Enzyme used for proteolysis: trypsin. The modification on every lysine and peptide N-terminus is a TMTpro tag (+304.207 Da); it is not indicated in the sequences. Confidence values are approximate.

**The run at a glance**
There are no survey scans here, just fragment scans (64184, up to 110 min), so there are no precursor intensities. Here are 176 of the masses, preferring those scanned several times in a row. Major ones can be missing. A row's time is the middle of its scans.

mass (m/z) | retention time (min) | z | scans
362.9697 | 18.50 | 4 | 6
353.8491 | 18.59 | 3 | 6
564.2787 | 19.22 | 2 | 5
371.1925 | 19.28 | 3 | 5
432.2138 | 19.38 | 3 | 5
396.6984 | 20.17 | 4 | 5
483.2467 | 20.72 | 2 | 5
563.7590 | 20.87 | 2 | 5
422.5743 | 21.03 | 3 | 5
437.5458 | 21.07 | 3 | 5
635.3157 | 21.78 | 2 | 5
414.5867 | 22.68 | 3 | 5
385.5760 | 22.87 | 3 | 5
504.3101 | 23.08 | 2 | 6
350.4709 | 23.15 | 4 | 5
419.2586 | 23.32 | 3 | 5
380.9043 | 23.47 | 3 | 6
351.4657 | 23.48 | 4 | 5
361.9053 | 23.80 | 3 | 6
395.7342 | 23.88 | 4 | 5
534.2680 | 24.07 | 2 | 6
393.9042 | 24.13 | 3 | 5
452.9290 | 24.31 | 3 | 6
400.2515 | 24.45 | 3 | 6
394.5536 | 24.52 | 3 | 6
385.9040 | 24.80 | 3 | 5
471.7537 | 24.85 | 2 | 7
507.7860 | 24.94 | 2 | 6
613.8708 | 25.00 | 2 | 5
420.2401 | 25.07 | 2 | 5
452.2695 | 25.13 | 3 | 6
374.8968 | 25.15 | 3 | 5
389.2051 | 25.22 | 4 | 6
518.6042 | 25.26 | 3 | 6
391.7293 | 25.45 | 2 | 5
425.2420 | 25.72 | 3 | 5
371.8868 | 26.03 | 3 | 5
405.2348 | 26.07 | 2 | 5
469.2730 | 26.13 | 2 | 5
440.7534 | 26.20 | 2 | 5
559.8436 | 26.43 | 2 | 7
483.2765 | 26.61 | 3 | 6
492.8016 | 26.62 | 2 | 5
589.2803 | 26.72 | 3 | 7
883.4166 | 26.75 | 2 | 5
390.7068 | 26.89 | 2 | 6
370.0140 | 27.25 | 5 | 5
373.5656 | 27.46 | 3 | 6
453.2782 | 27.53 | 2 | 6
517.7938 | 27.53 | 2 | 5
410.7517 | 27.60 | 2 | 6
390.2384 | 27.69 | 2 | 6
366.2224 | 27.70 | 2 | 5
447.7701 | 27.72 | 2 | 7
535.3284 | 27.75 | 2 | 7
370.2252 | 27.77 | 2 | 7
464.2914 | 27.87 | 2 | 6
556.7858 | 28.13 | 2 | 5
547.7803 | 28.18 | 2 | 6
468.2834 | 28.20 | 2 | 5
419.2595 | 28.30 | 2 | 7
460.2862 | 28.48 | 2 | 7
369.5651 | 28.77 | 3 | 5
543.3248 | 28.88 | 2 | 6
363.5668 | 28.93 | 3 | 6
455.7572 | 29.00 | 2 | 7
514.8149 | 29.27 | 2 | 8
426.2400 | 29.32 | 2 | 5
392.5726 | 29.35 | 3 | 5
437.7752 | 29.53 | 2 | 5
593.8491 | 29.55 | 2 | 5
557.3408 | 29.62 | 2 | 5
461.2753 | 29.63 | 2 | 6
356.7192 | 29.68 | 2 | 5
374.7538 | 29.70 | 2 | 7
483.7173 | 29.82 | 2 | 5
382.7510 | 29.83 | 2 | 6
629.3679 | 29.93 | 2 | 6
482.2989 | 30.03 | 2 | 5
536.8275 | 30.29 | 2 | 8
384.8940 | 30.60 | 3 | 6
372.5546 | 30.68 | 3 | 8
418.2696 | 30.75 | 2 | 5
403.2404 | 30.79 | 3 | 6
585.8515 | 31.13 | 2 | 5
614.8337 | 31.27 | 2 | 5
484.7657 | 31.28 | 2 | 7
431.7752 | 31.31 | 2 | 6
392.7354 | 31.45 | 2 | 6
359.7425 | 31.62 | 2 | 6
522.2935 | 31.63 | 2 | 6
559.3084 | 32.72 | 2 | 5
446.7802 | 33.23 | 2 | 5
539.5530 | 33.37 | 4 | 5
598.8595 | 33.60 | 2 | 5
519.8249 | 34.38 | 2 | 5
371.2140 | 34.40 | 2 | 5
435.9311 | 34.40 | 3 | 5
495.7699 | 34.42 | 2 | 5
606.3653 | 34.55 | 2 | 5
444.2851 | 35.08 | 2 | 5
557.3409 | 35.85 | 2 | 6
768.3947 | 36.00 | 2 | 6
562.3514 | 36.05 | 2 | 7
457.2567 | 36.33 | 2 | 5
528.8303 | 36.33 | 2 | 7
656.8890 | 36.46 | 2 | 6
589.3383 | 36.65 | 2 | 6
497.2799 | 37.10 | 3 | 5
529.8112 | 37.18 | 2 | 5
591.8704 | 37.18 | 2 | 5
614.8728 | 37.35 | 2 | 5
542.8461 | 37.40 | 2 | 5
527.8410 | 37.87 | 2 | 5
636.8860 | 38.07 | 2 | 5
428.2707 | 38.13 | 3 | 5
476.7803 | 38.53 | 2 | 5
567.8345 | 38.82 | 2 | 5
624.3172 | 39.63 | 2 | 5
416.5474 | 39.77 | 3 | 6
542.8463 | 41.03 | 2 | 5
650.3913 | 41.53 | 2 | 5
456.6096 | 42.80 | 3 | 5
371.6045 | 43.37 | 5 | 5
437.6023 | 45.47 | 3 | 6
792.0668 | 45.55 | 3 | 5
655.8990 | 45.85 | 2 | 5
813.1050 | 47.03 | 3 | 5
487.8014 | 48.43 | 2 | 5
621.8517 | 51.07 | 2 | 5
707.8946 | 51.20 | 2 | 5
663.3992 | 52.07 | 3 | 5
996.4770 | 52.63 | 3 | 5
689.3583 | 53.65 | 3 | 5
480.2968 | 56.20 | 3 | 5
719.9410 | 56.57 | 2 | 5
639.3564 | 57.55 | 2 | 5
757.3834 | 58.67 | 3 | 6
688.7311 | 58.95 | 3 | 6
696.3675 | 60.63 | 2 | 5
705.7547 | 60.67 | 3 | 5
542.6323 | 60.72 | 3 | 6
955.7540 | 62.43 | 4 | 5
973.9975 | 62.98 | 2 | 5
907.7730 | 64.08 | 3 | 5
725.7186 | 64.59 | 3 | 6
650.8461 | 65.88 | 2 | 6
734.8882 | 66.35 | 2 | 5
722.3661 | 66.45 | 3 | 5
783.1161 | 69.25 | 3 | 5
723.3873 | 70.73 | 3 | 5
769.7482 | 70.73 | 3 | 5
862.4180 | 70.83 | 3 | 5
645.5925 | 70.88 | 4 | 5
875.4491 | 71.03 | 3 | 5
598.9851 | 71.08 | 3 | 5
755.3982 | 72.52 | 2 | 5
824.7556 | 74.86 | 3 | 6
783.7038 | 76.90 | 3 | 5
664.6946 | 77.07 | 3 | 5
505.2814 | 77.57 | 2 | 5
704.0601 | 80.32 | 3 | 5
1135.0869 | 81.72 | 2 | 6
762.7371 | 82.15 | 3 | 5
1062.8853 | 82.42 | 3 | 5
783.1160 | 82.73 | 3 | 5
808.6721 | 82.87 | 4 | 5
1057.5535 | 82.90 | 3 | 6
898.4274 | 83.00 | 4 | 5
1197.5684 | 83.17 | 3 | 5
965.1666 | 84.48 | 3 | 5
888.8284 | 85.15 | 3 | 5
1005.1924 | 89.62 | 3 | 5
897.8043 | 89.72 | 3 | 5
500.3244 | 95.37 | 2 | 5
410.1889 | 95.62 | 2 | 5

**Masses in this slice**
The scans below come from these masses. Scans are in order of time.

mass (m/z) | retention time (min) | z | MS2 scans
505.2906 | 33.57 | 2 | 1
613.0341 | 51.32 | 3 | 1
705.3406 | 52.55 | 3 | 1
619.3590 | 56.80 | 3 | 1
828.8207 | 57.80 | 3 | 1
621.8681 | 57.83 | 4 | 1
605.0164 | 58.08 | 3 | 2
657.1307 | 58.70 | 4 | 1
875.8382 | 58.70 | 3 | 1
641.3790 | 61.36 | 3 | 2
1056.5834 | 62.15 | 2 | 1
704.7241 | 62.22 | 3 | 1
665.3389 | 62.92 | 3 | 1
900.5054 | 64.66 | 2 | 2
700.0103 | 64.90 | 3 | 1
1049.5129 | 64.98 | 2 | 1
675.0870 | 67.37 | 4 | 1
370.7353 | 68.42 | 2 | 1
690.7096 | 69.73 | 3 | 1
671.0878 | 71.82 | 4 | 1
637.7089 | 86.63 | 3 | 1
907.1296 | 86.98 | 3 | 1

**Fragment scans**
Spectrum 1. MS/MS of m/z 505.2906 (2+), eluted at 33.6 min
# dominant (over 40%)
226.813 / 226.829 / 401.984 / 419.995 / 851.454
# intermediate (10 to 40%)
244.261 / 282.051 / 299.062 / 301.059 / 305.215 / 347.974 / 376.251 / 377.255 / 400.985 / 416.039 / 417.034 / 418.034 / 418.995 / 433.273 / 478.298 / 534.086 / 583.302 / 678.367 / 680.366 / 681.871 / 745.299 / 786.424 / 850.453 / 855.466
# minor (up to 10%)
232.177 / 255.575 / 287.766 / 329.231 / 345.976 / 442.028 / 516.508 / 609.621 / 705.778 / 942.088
Peak labels: -
Candidate: not identified

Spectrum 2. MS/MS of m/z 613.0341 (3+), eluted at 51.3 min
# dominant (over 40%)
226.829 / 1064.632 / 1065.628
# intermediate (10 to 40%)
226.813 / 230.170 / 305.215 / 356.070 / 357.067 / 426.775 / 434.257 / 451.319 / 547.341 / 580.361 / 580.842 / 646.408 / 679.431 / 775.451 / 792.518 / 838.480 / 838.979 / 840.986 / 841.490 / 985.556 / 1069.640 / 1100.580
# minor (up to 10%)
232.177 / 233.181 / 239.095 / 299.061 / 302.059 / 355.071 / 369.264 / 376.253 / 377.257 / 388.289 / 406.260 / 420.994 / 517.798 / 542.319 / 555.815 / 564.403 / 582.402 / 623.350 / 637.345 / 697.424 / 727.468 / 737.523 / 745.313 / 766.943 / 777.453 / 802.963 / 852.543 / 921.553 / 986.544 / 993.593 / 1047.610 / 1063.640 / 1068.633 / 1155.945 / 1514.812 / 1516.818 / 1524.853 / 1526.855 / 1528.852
Peak labels: 451.319: y1 +K, 564.403: y2 +L, 727.468: y3 +Y, 985.556: y5 +EE, 1100.580: y6 +N(deam), 737.523: b1 +K, 369.264: b1++, 852.543: b2 +N(deam), 426.775: b2++, 555.815: b4++ +EE, 637.345: b5++ +Y, 305.215: cleaved tag
Candidate: KN(deam)EEYLK
Confidence: 0.60
Next best: none close

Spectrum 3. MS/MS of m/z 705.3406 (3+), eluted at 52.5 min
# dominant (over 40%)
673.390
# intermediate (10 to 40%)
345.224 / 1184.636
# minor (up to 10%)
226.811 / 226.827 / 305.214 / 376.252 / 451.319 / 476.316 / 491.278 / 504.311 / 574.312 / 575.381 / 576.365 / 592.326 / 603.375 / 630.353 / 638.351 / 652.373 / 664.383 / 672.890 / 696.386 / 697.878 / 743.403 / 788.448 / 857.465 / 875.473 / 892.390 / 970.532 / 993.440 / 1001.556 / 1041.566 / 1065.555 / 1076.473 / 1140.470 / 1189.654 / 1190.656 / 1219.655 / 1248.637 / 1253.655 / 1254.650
Peak labels: 892.390: y7, 993.440: y8 +T, 1140.470: y9 +M(ox), 376.252: b1 +A, 491.278: b2 +D, 592.326: b3 +T, 788.448: b5 +PV, 875.473: b6 +S, 1076.473: y9-CH4SO, 574.312: b3-H2O, 857.465: b6-H2O, 305.214: cleaved tag
Candidate: ADTPVSVM(ox)TSNNESWR
Confidence: 0.90
Next best: none close

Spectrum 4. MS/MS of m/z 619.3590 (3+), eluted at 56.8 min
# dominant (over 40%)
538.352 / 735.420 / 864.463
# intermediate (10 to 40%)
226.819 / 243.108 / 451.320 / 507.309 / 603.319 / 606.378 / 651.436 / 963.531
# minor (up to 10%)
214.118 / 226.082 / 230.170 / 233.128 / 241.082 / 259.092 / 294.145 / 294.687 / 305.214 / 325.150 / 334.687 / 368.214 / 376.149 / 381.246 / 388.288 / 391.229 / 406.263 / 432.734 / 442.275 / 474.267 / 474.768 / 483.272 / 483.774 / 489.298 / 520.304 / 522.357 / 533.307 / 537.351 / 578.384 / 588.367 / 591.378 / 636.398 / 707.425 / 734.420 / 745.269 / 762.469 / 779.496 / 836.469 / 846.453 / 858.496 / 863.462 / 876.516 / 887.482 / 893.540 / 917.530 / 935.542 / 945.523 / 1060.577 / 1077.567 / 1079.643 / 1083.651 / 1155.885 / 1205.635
Peak labels: 451.320: y1 +K, 538.352: y2 +S, 651.436: y3 +L, 779.496: y4 +Q, 893.540: y5 +N, 406.263: b1 +T, 507.309: b2 +T, 606.378: b3 +V, 735.420: b4 +E, 864.463: b5 +E, 963.531: b6 +V, 1077.567: b7 +N, 1205.635: b8 +Q, 762.469: y4-NH3, 381.246: y4-H2O++, 876.516: y5-NH3, 489.298: b2-H2O, 588.367: b3-H2O, 846.453: b5-H2O, 945.523: b6-H2O, 578.384: a3, 707.425: a4, 836.469: a5, 935.542: a6, 214.118: int. VN, 241.082: int. EE-H2O, 243.108: int. NQ, 259.092: int. EE, 305.214: cleaved tag
Candidate: TTVEEVNQLSK
Confidence: 0.99
Next best: none close

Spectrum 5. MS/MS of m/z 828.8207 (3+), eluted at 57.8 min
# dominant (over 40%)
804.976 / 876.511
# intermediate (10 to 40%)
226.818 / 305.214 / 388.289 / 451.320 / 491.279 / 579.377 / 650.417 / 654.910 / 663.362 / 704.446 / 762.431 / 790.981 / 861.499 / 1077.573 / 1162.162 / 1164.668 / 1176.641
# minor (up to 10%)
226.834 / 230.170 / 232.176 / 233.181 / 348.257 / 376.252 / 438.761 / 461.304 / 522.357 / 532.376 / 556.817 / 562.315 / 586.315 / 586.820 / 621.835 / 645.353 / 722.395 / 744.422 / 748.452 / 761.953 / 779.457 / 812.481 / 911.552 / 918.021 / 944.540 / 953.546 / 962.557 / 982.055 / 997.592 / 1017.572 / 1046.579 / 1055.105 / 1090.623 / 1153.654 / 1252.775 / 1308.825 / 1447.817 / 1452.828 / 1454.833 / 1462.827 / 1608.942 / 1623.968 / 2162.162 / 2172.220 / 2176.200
Peak labels: 451.320: y1 +K, 522.357: y2 +A, 579.377: y3 +G, 650.417: y4 +A, 779.457: y5 +E, 876.511: y6 +P, 438.761: y6++, 1308.825: y7 +K, 654.910: y7++, 704.446: y8++ +V, 761.953: y9++ +D, 1623.968: y10 +T, 812.481: y10++, 911.552: y12++ +VV, 997.592: y14++ +AT, 1055.105: y15++ +D, 376.252: b1 +A, 491.279: b2 +D, 562.315: b3 +A, 663.362: b4 +T, 762.431: b5 +V, 861.499: b6 +V, 962.557: b7 +T, 1077.573: b8 +D, 1176.641: b9 +V, 1608.942: b10 +K, 804.976: b10++, 918.021: b12++ +PE, 953.546: b13++ +A, 982.055: b14++ +G, 1017.572: b15++ +A, 645.353: b4-H2O, 744.422: b5-H2O, 944.540: b7-H2O, 348.257: a1, 532.376: int. VK, 748.452: int. TDVK, 305.214: cleaved tag
Candidate: ADATVVTDVKPEAGAK
Confidence: 0.99
Next best: none close

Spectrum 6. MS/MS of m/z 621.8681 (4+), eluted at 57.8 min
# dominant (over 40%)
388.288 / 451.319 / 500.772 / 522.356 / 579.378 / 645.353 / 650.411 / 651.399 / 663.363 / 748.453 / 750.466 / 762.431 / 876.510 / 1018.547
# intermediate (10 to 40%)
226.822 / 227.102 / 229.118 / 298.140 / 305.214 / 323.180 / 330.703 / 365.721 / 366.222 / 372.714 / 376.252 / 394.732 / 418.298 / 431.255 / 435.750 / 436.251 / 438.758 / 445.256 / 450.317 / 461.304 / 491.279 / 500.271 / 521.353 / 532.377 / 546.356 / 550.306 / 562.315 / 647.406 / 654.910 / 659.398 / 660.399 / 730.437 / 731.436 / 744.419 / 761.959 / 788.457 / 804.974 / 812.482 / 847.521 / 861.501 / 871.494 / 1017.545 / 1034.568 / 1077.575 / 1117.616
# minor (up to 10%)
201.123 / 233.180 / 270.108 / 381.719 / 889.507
Same neutral mass as scan 5, in a different charge state and at about the same time. The peaks in common include that scan's y2, y3, y4, y6, y6++, y7++, y9++ and y10++.
Peak labels: 451.319: y1 +K, 522.356: y2 +A, 579.378: y3 +G, 650.411: y4 +A, 876.510: y6 +PE, 438.758: y6++, 654.910: y7++ +K, 761.959: y9++ +DV, 812.482: y10++ +T, 376.252: b1 +A, 491.279: b2 +D, 562.315: b3 +A, 663.363: b4 +T, 762.431: b5 +V, 861.501: b6 +V, 1077.575: b8 +TD, 804.974: b10++ +VK, 381.719: y5-NH3++, 645.353: b4-H2O, 744.419: b5-H2O, 201.123: int. TV, 227.102: int. PE, 298.140: int. PEA, 532.377: int. VK, 647.406: int. DVK, 730.437: int. KPEA, 748.453: int. TDVK, 305.214: cleaved tag
Candidate: ADATVVTDVKPEAGAK
Confidence: 0.99
Next best: none close

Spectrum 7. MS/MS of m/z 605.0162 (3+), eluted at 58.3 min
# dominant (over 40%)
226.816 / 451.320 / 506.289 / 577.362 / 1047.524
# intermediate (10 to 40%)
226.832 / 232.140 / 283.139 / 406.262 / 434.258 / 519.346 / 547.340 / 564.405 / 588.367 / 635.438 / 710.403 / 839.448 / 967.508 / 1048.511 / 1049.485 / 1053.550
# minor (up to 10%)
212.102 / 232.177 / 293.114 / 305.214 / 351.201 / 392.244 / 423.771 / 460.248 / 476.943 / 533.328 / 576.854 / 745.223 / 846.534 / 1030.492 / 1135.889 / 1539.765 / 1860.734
Peak labels: 451.320: y1 +K, 564.405: y2 +I, 635.438: y3 +A, 846.534: y5 +PN, 423.771: y5++, 434.258: b1 +E, 547.340: b2 +I, 710.403: b3 +Y, 839.448: b4 +E, 967.508: b5 +Q, 1047.524: b6-NH3, 406.262: a1, 519.346: a2, 283.139: int. PNA, 305.214: cleaved tag
Candidate: EIYEQPNAIK
Confidence: 0.99
Next best: none close

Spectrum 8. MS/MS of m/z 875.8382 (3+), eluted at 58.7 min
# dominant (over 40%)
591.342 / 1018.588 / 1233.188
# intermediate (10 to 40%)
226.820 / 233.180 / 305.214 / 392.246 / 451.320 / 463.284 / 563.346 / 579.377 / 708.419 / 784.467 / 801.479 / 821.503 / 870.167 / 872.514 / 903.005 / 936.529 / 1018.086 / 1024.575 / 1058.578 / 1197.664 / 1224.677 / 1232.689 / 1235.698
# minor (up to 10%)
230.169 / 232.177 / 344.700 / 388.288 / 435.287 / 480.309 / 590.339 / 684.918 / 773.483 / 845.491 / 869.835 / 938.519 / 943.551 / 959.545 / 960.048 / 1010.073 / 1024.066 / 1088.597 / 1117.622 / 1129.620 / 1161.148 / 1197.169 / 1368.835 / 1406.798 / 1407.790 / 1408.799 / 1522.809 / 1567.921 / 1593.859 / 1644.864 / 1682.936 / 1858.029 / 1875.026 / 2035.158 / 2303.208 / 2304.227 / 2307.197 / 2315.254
Peak labels: 451.320: y1 +K, 579.377: y2 +Q, 708.419: y3 +E, 821.503: y4 +I, 936.529: y5 +D, 1368.835: y6 +K, 684.918: y6++, 1567.921: y8 +AQ, 784.467: y8++, 2035.158: y13, 1018.086: y13++, 392.246: b1 +S, 463.284: b2 +A, 591.342: b3 +Q, 801.479: b5 +PL, 872.514: b6 +A, 943.551: b7 +A, 1058.578: b8 +D, 1129.620: b9 +A, 845.491: b11++ +QK, 903.005: b12++ +D, 959.545: b13++ +I, 1024.066: b14++ +E, 435.287: a2, 563.346: a3, 773.483: a5, 869.835: parent-H2O+++, 870.167: parent-NH3+++, 305.214: cleaved tag, 960.048: b13++ iso1, 1018.588: y13++ iso1, 1024.575: b14++ iso1
Candidate: SAQPLAADAQKDIEQK
Confidence: 0.99
Next best: none close

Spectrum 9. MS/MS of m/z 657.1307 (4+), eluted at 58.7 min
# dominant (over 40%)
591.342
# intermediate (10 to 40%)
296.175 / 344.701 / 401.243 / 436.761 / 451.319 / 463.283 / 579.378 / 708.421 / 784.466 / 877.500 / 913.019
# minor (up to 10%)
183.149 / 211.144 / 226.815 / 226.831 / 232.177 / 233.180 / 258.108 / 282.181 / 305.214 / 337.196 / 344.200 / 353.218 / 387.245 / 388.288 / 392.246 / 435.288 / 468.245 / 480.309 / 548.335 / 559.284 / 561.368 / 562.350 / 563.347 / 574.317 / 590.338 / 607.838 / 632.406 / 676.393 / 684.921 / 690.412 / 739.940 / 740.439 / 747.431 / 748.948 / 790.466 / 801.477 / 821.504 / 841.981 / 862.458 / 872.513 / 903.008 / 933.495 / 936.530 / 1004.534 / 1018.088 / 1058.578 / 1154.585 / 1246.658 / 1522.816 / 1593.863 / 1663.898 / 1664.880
The same neutral mass as scan 8, in a different charge state and at about the same time. Recurring here: scan 8's y1, y2, y3, y4, y5, y6++, y8++ and y13++.
Peak labels: 451.319: y1 +K, 579.378: y2 +Q, 708.421: y3 +E, 821.504: y4 +I, 936.530: y5 +D, 684.921: y6++ +K, 748.948: y7++ +Q, 784.466: y8++ +A, 841.981: y9++ +D, 877.500: y10++ +A, 913.019: y11++ +A, 1018.088: y13++ +PL, 392.246: b1 +S, 463.283: b2 +A, 591.342: b3 +Q, 801.477: b5 +PL, 872.513: b6 +A, 1058.578: b8 +AD, 903.008: b12++, 561.368: y2-H2O, 562.350: y2-NH3, 690.412: y3-H2O, 739.940: y7-H2O++, 740.439: y7-NH3++, 574.317: b3-NH3, 435.288: a2, 563.347: a3, 183.149: int. PL-CO, 211.144: int. PL, 258.108: int. EQ, 282.181: int. PLA, 353.218: int. PLAA, 468.245: int. PLAAD, 548.335: int. KD, 632.406: int. AQK, 676.393: int. QKD, 747.431: int. DAQK, 790.466: int. KDIE, 305.214: cleaved tag
Candidate: SAQPLAADAQKDIEQK
Confidence: 0.99
Next best: none close

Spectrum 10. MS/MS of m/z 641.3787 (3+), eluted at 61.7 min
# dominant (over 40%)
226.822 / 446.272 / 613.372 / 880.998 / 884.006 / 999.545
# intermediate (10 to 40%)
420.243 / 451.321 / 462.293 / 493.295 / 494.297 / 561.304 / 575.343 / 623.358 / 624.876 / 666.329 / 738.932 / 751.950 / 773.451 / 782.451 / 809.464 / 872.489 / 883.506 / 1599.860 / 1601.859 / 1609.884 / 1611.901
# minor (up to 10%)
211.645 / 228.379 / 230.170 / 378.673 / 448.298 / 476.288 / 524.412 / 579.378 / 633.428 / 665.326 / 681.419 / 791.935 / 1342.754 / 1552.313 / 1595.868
Peak labels: 446.272: y4, 561.304: y5 +D, 773.451: y7 +VL, 999.545: y9 +PE, 751.950: y11++ +AK, 420.243: b1 +N(deam), 462.293: b3++ +AK, 575.343: b5++ +PE, 624.876: b6++ +V, 681.419: b7++ +L, 738.932: b8++ +D, 782.451: b9++ +S
Candidate: N(deam)AKPEVLDSIAR
Confidence: 0.99
Next best: none close

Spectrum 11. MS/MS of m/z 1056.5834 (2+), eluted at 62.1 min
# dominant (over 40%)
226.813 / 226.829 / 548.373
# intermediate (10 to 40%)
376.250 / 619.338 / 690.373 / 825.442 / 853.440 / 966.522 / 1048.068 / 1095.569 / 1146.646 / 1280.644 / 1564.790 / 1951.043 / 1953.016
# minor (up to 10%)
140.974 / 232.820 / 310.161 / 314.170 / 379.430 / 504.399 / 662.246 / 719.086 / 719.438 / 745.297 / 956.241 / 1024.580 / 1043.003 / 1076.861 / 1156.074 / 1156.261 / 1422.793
Peak labels: 548.373: y2 +PK, 719.438: y4 +GN, 1146.646: y8, 1422.793: y10 +YL, 376.250: b1 +A, 619.338: b3 +NE, 690.373: b4 +A, 853.440: b5 +Y, 966.522: b6 +L, 1095.569: b7 +Q(deam), 1280.644: b9 +GQ, 1564.790: b12 +LGN, 825.442: a5, 1048.068: parent-NH3++
Candidate: ANEAYLQ(deam)GQLGNPK
Confidence: 0.90
Next best: ANEAYLQGQ(deam)LGNPK, 0.05
Same sequence; the site is what is uncertain.

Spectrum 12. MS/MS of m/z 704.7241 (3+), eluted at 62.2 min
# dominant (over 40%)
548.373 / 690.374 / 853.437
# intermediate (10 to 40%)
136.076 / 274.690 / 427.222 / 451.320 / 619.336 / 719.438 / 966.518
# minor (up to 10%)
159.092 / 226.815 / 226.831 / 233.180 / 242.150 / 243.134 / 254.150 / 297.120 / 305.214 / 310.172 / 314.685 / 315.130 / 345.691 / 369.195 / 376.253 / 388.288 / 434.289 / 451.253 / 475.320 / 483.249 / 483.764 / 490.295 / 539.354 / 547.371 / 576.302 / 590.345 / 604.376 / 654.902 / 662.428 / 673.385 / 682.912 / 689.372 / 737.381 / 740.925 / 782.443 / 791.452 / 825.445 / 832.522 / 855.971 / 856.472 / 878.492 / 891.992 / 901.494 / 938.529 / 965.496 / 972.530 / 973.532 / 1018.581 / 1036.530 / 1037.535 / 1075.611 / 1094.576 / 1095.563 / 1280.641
The same neutral mass as scan 11, at another charge and at about the same time. A modification may sit on another residue here, which would move the fragments between the two sites. Recurring here: that scan's b1, b3, b4, b5, b6, b9, y2 and y4.
Peak labels: 451.320: y1 +K, 548.373: y2 +P, 274.690: y2++, 719.438: y4 +GN, 832.522: y5 +L, 1018.581: y7 +GQ(deam), 376.253: b1 +A, 490.295: b2 +N, 619.336: b3 +E, 690.374: b4 +A, 853.437: b5 +Y, 966.518: b6 +L, 1094.576: b7 +Q, 1280.641: b9 +GQ(deam), 434.289: y1-NH3, 825.445: a5, 938.529: a6, 242.150: int. LQ, 243.134: int. Q(deam)L, 297.120: int. NEA-H2O, 315.130: int. NEA, 136.076: immonium Y, 305.214: cleaved tag
Candidate: ANEAYLQGQ(deam)LGNPK
Confidence: 0.95
Next best: none close

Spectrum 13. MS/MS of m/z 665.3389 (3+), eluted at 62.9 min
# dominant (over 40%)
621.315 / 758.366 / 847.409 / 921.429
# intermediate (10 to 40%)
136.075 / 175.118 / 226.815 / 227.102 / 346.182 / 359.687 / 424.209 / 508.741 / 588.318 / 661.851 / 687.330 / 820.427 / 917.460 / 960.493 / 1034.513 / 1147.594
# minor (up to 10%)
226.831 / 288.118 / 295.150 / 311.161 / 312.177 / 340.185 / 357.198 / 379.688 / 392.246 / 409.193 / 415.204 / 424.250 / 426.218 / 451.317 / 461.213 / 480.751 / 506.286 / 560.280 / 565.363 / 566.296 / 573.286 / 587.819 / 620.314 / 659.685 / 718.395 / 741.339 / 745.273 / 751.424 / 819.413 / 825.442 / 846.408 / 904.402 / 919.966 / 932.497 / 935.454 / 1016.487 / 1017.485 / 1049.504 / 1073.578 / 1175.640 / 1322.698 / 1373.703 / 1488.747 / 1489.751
Peak labels: 175.118: y1 +R, 312.177: y2 +H, 426.218: y3 +N, 573.286: y4 +F, 687.330: y5 +N, 758.366: y6 +A, 379.688: y6++, 921.429: y7 +Y, 461.213: y7++, 1034.513: y8 +L, 1147.594: y9 +L, 1373.703: y11 +PE, 392.246: b1 +S, 506.286: b2 +N, 621.315: b3 +D, 847.409: b5 +PE, 960.493: b6 +L, 1073.578: b7 +L, 295.150: y2-NH3, 409.193: y3-NH3, 741.339: y6-NH3, 904.402: y7-NH3, 1017.485: y8-NH3, 819.413: a5, 932.497: a6, 227.102: int. PE, 340.185: int. PEL, 136.075: immonium Y
Candidate: SNDPELLYANFNHR
Confidence: 0.99
Next best: none close
Likely interfering peptide: RELGSVNDFIVDGNR (3+, m/z 665.69): 346.182: y3, 560.280: y5, 820.427: y7, 935.454: y8, 1049.504: y9, 1322.698: b9

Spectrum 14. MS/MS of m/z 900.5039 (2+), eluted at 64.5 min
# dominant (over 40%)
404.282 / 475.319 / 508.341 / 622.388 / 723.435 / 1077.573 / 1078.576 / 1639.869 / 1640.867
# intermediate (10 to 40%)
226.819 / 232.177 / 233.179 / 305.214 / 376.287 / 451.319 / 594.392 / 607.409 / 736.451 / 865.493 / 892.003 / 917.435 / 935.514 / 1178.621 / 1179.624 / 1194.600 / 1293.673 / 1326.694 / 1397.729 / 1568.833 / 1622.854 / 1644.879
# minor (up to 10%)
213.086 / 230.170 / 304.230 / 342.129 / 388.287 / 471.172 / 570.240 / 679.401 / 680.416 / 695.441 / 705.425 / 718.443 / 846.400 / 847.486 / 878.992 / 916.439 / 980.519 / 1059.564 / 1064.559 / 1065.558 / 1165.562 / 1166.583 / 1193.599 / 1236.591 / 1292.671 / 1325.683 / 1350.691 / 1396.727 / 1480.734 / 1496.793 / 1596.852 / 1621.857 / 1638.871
Peak labels: 451.319: y1 +K, 508.341: y2 +G, 607.409: y3 +V, 736.451: y4 +E, 865.493: y5 +E, 980.519: y6 +D, 1077.573: y7 +P, 1178.621: y8 +T, 1325.683: y9 +F, 1396.727: y10 +A, 404.282: b1 +V, 475.319: b2 +A, 622.388: b3 +F, 723.435: b4 +T, 935.514: b6 +PD, 1064.559: b7 +E, 1193.599: b8 +E, 1292.671: b9 +V, 718.443: y4-H2O, 847.486: y5-H2O, 1059.564: y7-H2O, 705.425: b4-H2O, 376.287: a1, 594.392: a3, 695.441: a4, 213.086: int. PD, 342.129: int. PDE, 471.172: int. PDEE, 570.240: int. PDEEV, 305.214: cleaved tag, 1065.558: b7 iso1, 1078.576: y7 iso1
Candidate: VAFTPDEEVGK
Confidence: 0.99
Next best: none close

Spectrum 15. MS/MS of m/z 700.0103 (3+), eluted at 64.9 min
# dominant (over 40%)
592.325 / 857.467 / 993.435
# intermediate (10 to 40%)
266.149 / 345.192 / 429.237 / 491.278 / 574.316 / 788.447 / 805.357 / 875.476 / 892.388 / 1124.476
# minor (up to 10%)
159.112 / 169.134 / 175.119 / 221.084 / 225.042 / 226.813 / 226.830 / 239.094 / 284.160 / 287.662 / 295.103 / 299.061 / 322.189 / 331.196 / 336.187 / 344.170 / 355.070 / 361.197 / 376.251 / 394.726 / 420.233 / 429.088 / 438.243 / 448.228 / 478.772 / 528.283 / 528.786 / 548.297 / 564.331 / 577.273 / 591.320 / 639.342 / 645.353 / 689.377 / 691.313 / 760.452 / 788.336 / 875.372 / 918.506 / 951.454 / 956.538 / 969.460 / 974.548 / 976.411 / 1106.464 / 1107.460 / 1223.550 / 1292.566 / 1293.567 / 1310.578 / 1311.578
Compared with scan 3, this peptide measures about 15.99 Da lighter. The peaks in common include scan 3's b1, b2, b3, b5, b6, y7 and y8. Moved by the same mass: that scan's y9 to 1124.476.
Peak labels: 175.119: y1 +R, 361.197: y2 +W, 448.228: y3 +S, 577.273: y4 +E, 691.313: y5 +N, 805.357: y6 +N, 892.388: y7 +S, 993.435: y8 +T, 1124.476: y9 +M, 1223.550: y10 +V, 1310.578: y11 +S, 376.251: b1 +A, 491.278: b2 +D, 592.325: b3 +T, 689.377: b4 +P, 788.447: b5 +V, 875.476: b6 +S, 974.548: b7 +V, 344.170: y2-NH3, 788.336: y6-NH3, 976.411: y8-NH3, 1106.464: y9-H2O, 1107.460: y9-NH3, 1292.566: y11-H2O, 574.316: b3-H2O, 857.467: b6-H2O, 956.538: b7-H2O, 564.331: a3, 760.452: a5, 266.149: int. PVS-H2O, 284.160: int. PVS, 1293.567: y11-H2O iso1, 1311.578: y11 iso1
Candidate: ADTPVSVMTSNNESWR
Confidence: 0.99
Next best: none close

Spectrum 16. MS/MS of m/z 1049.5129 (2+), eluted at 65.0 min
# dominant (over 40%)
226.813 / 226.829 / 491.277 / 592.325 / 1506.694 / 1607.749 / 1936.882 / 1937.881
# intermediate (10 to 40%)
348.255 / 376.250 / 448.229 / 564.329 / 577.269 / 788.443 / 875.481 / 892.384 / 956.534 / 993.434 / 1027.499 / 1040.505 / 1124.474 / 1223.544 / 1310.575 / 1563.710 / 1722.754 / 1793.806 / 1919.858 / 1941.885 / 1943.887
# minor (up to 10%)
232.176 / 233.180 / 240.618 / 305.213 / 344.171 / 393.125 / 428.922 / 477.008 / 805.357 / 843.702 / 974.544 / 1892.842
Same neutral mass as scan 15, at another charge and at about the same time. Recurring here: that scan's y3, y4, y6, y7, y8, y9, y10 and y11.
Peak labels: 448.229: y3 +SWR, 577.269: y4 +E, 805.357: y6 +NN, 892.384: y7 +S, 993.434: y8 +T, 1124.474: y9 +M, 1223.544: y10 +V, 1310.575: y11 +S, 1506.694: y13 +PV, 1607.749: y14 +T, 1722.754: y15 +D, 376.250: b1 +A, 491.277: b2 +D, 592.325: b3 +T, 788.443: b5 +PV, 875.481: b6 +S, 974.544: b7 +V, 344.171: y2-NH3, 956.534: b7-H2O, 348.255: a1, 564.329: a3, 1040.505: parent-H2O++, 305.213: cleaved tag
Candidate: ADTPVSVMTSNNESWR
Confidence: 0.99
Next best: none close

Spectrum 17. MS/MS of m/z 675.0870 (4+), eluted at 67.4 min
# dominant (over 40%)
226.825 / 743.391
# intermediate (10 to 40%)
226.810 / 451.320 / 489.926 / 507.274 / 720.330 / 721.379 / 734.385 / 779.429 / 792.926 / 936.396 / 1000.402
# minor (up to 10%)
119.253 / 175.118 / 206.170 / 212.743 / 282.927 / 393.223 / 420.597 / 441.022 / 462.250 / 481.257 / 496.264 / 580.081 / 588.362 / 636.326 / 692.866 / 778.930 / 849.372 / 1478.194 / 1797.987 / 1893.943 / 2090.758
Peak labels: 175.118: y1 +R, 393.223: y3 +AF, 1000.402: y8, 507.274: b2 +SD, 636.326: b9++, 692.866: b10++ +L, 462.250: b10+++, 743.391: b11++ +T, 792.926: b12++ +V, 720.330: y6-CH4SO, 849.372: y7-CH4SO, 734.385: b11-H2O++
Candidate: SDMTHARPALTVLSEDEM(ox)AFR
Confidence: 0.90
Next best: none close

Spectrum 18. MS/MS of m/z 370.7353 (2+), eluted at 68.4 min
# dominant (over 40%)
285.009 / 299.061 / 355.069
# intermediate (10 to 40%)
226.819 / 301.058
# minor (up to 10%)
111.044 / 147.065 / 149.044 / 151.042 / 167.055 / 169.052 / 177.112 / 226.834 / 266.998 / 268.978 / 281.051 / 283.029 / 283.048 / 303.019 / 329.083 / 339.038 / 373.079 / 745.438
Peak labels: -
Candidate: unidentified

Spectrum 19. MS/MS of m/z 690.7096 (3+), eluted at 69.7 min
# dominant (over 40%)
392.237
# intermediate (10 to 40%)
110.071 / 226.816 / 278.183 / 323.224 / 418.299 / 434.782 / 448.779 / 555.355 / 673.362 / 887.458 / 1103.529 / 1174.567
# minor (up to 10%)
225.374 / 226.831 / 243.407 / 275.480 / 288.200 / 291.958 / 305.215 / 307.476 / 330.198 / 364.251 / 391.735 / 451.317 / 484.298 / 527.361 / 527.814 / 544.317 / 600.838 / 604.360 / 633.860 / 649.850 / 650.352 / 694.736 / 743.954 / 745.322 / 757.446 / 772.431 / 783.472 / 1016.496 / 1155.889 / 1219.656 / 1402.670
Peak labels: 288.200: y2 +IR, 544.317: y4 +QQ, 673.362: y5 +E, 772.431: y6 +V, 887.458: y7 +D, 1016.496: y8 +E, 1103.529: y9 +S, 1174.567: y10 +A, 1402.670: y12 +DL, 418.299: b1 +L, 555.355: b2 +H, 278.183: b2++, 783.472: b4 +LD, 392.237: b4++, 448.779: b5++ +L, 484.298: b6++ +A, 527.814: b7++ +S, 649.850: b9++ +ED, 527.361: a2, 110.071: immonium H, 305.215: cleaved tag, 650.352: b9++ iso1
Candidate: LHLDLASEDVEQQIR
Confidence: 0.65
Next best: LHLDLASEDVEQQLR, 0.30
The sequence fits with Ile and with Leu.

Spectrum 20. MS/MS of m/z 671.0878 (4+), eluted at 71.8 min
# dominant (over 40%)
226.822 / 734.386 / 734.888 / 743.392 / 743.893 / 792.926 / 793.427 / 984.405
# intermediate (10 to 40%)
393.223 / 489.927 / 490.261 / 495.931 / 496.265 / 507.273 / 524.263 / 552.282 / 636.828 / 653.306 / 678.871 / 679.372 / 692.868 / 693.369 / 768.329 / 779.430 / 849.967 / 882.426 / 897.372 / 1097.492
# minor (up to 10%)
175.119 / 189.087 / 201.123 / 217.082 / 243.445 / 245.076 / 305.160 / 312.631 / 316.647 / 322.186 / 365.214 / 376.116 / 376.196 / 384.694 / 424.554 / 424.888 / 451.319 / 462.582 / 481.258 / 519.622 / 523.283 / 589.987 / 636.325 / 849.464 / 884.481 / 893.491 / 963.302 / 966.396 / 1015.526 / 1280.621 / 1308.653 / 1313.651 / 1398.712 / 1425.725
Compared with scan 17, the neutral mass is about 16.00 Da lighter. Shared peaks include that scan's b2, b9++, b10++, b11++, b12++, y1 and y3. Shifted by that mass: scan 17's y8 to 984.405.
Peak labels: 175.119: y1 +R, 322.186: y2 +F, 393.223: y3 +A, 524.263: y4 +M, 653.306: y5 +E, 768.329: y6 +D, 897.372: y7 +E, 984.405: y8 +S, 1097.492: y9 +L, 507.273: b2 +SD, 552.282: b7++, 636.325: b9++ +PA, 424.554: b9+++, 692.868: b10++ +L, 743.392: b11++ +T, 495.931: b11+++, 792.926: b12++ +V, 849.464: b13++ +L, 305.160: y2-NH3, 376.196: y3-NH3, 966.396: y8-H2O, 734.386: b11-H2O++, 189.087: int. SE-CO, 201.123: int. TV, 217.082: int. SE, 245.076: int. ED, 376.116: int. DEM, 424.888: b9+++ iso1, 636.828: b9++ iso1, 693.369: b10++ iso1, 734.888: b11-H2O++ iso1, 743.893: b11++ iso1, 793.427: b12++ iso1, 849.967: b13++ iso1
Candidate: SDMTHARPALTVLSEDEMAFR
Confidence: 0.99
Next best: none close

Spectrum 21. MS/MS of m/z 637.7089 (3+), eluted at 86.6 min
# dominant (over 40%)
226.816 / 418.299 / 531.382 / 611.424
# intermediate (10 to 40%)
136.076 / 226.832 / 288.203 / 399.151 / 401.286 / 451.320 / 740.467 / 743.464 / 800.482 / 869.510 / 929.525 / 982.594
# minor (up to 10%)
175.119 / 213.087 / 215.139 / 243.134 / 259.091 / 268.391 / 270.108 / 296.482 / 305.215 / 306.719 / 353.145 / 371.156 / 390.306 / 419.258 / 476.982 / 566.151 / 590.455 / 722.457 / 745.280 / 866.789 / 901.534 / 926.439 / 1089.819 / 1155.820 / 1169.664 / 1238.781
Peak labels: 175.119: y1 +R, 288.203: y2 +I, 401.286: y3 +I, 611.424: y5 +PL, 740.467: y6 +E, 869.510: y7 +E, 982.594: y8 +L, 418.299: b1 +L, 531.382: b2 +I, 743.464: b4 +PD, 800.482: b5 +G, 929.525: b6 +E, 722.457: y6-H2O, 390.306: a1, 901.534: a6, 213.087: int. PD, 215.139: int. EL-CO, 243.134: int. EL, 259.091: int. EE, 270.108: int. PDG, 399.151: int. PDGE, 305.215: cleaved tag
Candidate: LIPDGELEEPLIIR
Confidence: 0.99
Next best: none close

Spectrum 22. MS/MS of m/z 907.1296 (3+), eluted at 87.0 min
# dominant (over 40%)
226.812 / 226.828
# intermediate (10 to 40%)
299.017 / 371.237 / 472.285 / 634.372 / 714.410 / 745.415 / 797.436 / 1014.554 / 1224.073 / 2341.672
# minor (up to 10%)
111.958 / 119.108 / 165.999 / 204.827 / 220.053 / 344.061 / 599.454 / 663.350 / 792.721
Peak labels: 371.237: y3 +PVR, 472.285: y4 +T, 714.410: y6 +EI, 1014.554: y10, 634.372: b3 +ESL, 797.436: b4 +Y
Candidate: ESLYLADEVFM(ox)SGTAAEITPVR
Confidence: 0.90
Next best: none close

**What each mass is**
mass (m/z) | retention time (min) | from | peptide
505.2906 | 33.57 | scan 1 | unassigned
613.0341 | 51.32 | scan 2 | KN(deam)EEYLK (uncertain)
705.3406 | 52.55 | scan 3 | ADTPVSVM(ox)TSNNESWR
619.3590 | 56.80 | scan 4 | TTVEEVNQLSK
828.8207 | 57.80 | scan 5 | ADATVVTDVKPEAGAK
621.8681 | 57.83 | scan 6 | ADATVVTDVKPEAGAK
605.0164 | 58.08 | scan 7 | EIYEQPNAIK
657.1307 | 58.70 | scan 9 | SAQPLAADAQKDIEQK
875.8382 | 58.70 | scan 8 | SAQPLAADAQKDIEQK
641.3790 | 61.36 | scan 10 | N(deam)AKPEVLDSIAR
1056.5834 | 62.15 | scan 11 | ANEAYLQ(deam)GQLGNPK (site uncertain)
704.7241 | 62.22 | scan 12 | ANEAYLQGQ(deam)LGNPK
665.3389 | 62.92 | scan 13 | SNDPELLYANFNHR
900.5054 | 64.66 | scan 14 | VAFTPDEEVGK
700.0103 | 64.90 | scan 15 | ADTPVSVMTSNNESWR
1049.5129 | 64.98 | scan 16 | ADTPVSVMTSNNESWR
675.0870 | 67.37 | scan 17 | SDMTHARPALTVLSEDEM(ox)AFR
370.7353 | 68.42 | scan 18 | unassigned
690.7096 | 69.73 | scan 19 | LHLDLASEDVEQQIR (I or L uncertain)
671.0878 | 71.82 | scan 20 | SDMTHARPALTVLSEDEMAFR
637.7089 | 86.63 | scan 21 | LIPDGELEEPLIIR
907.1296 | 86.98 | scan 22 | ESLYLADEVFM(ox)SGTAAEITPVR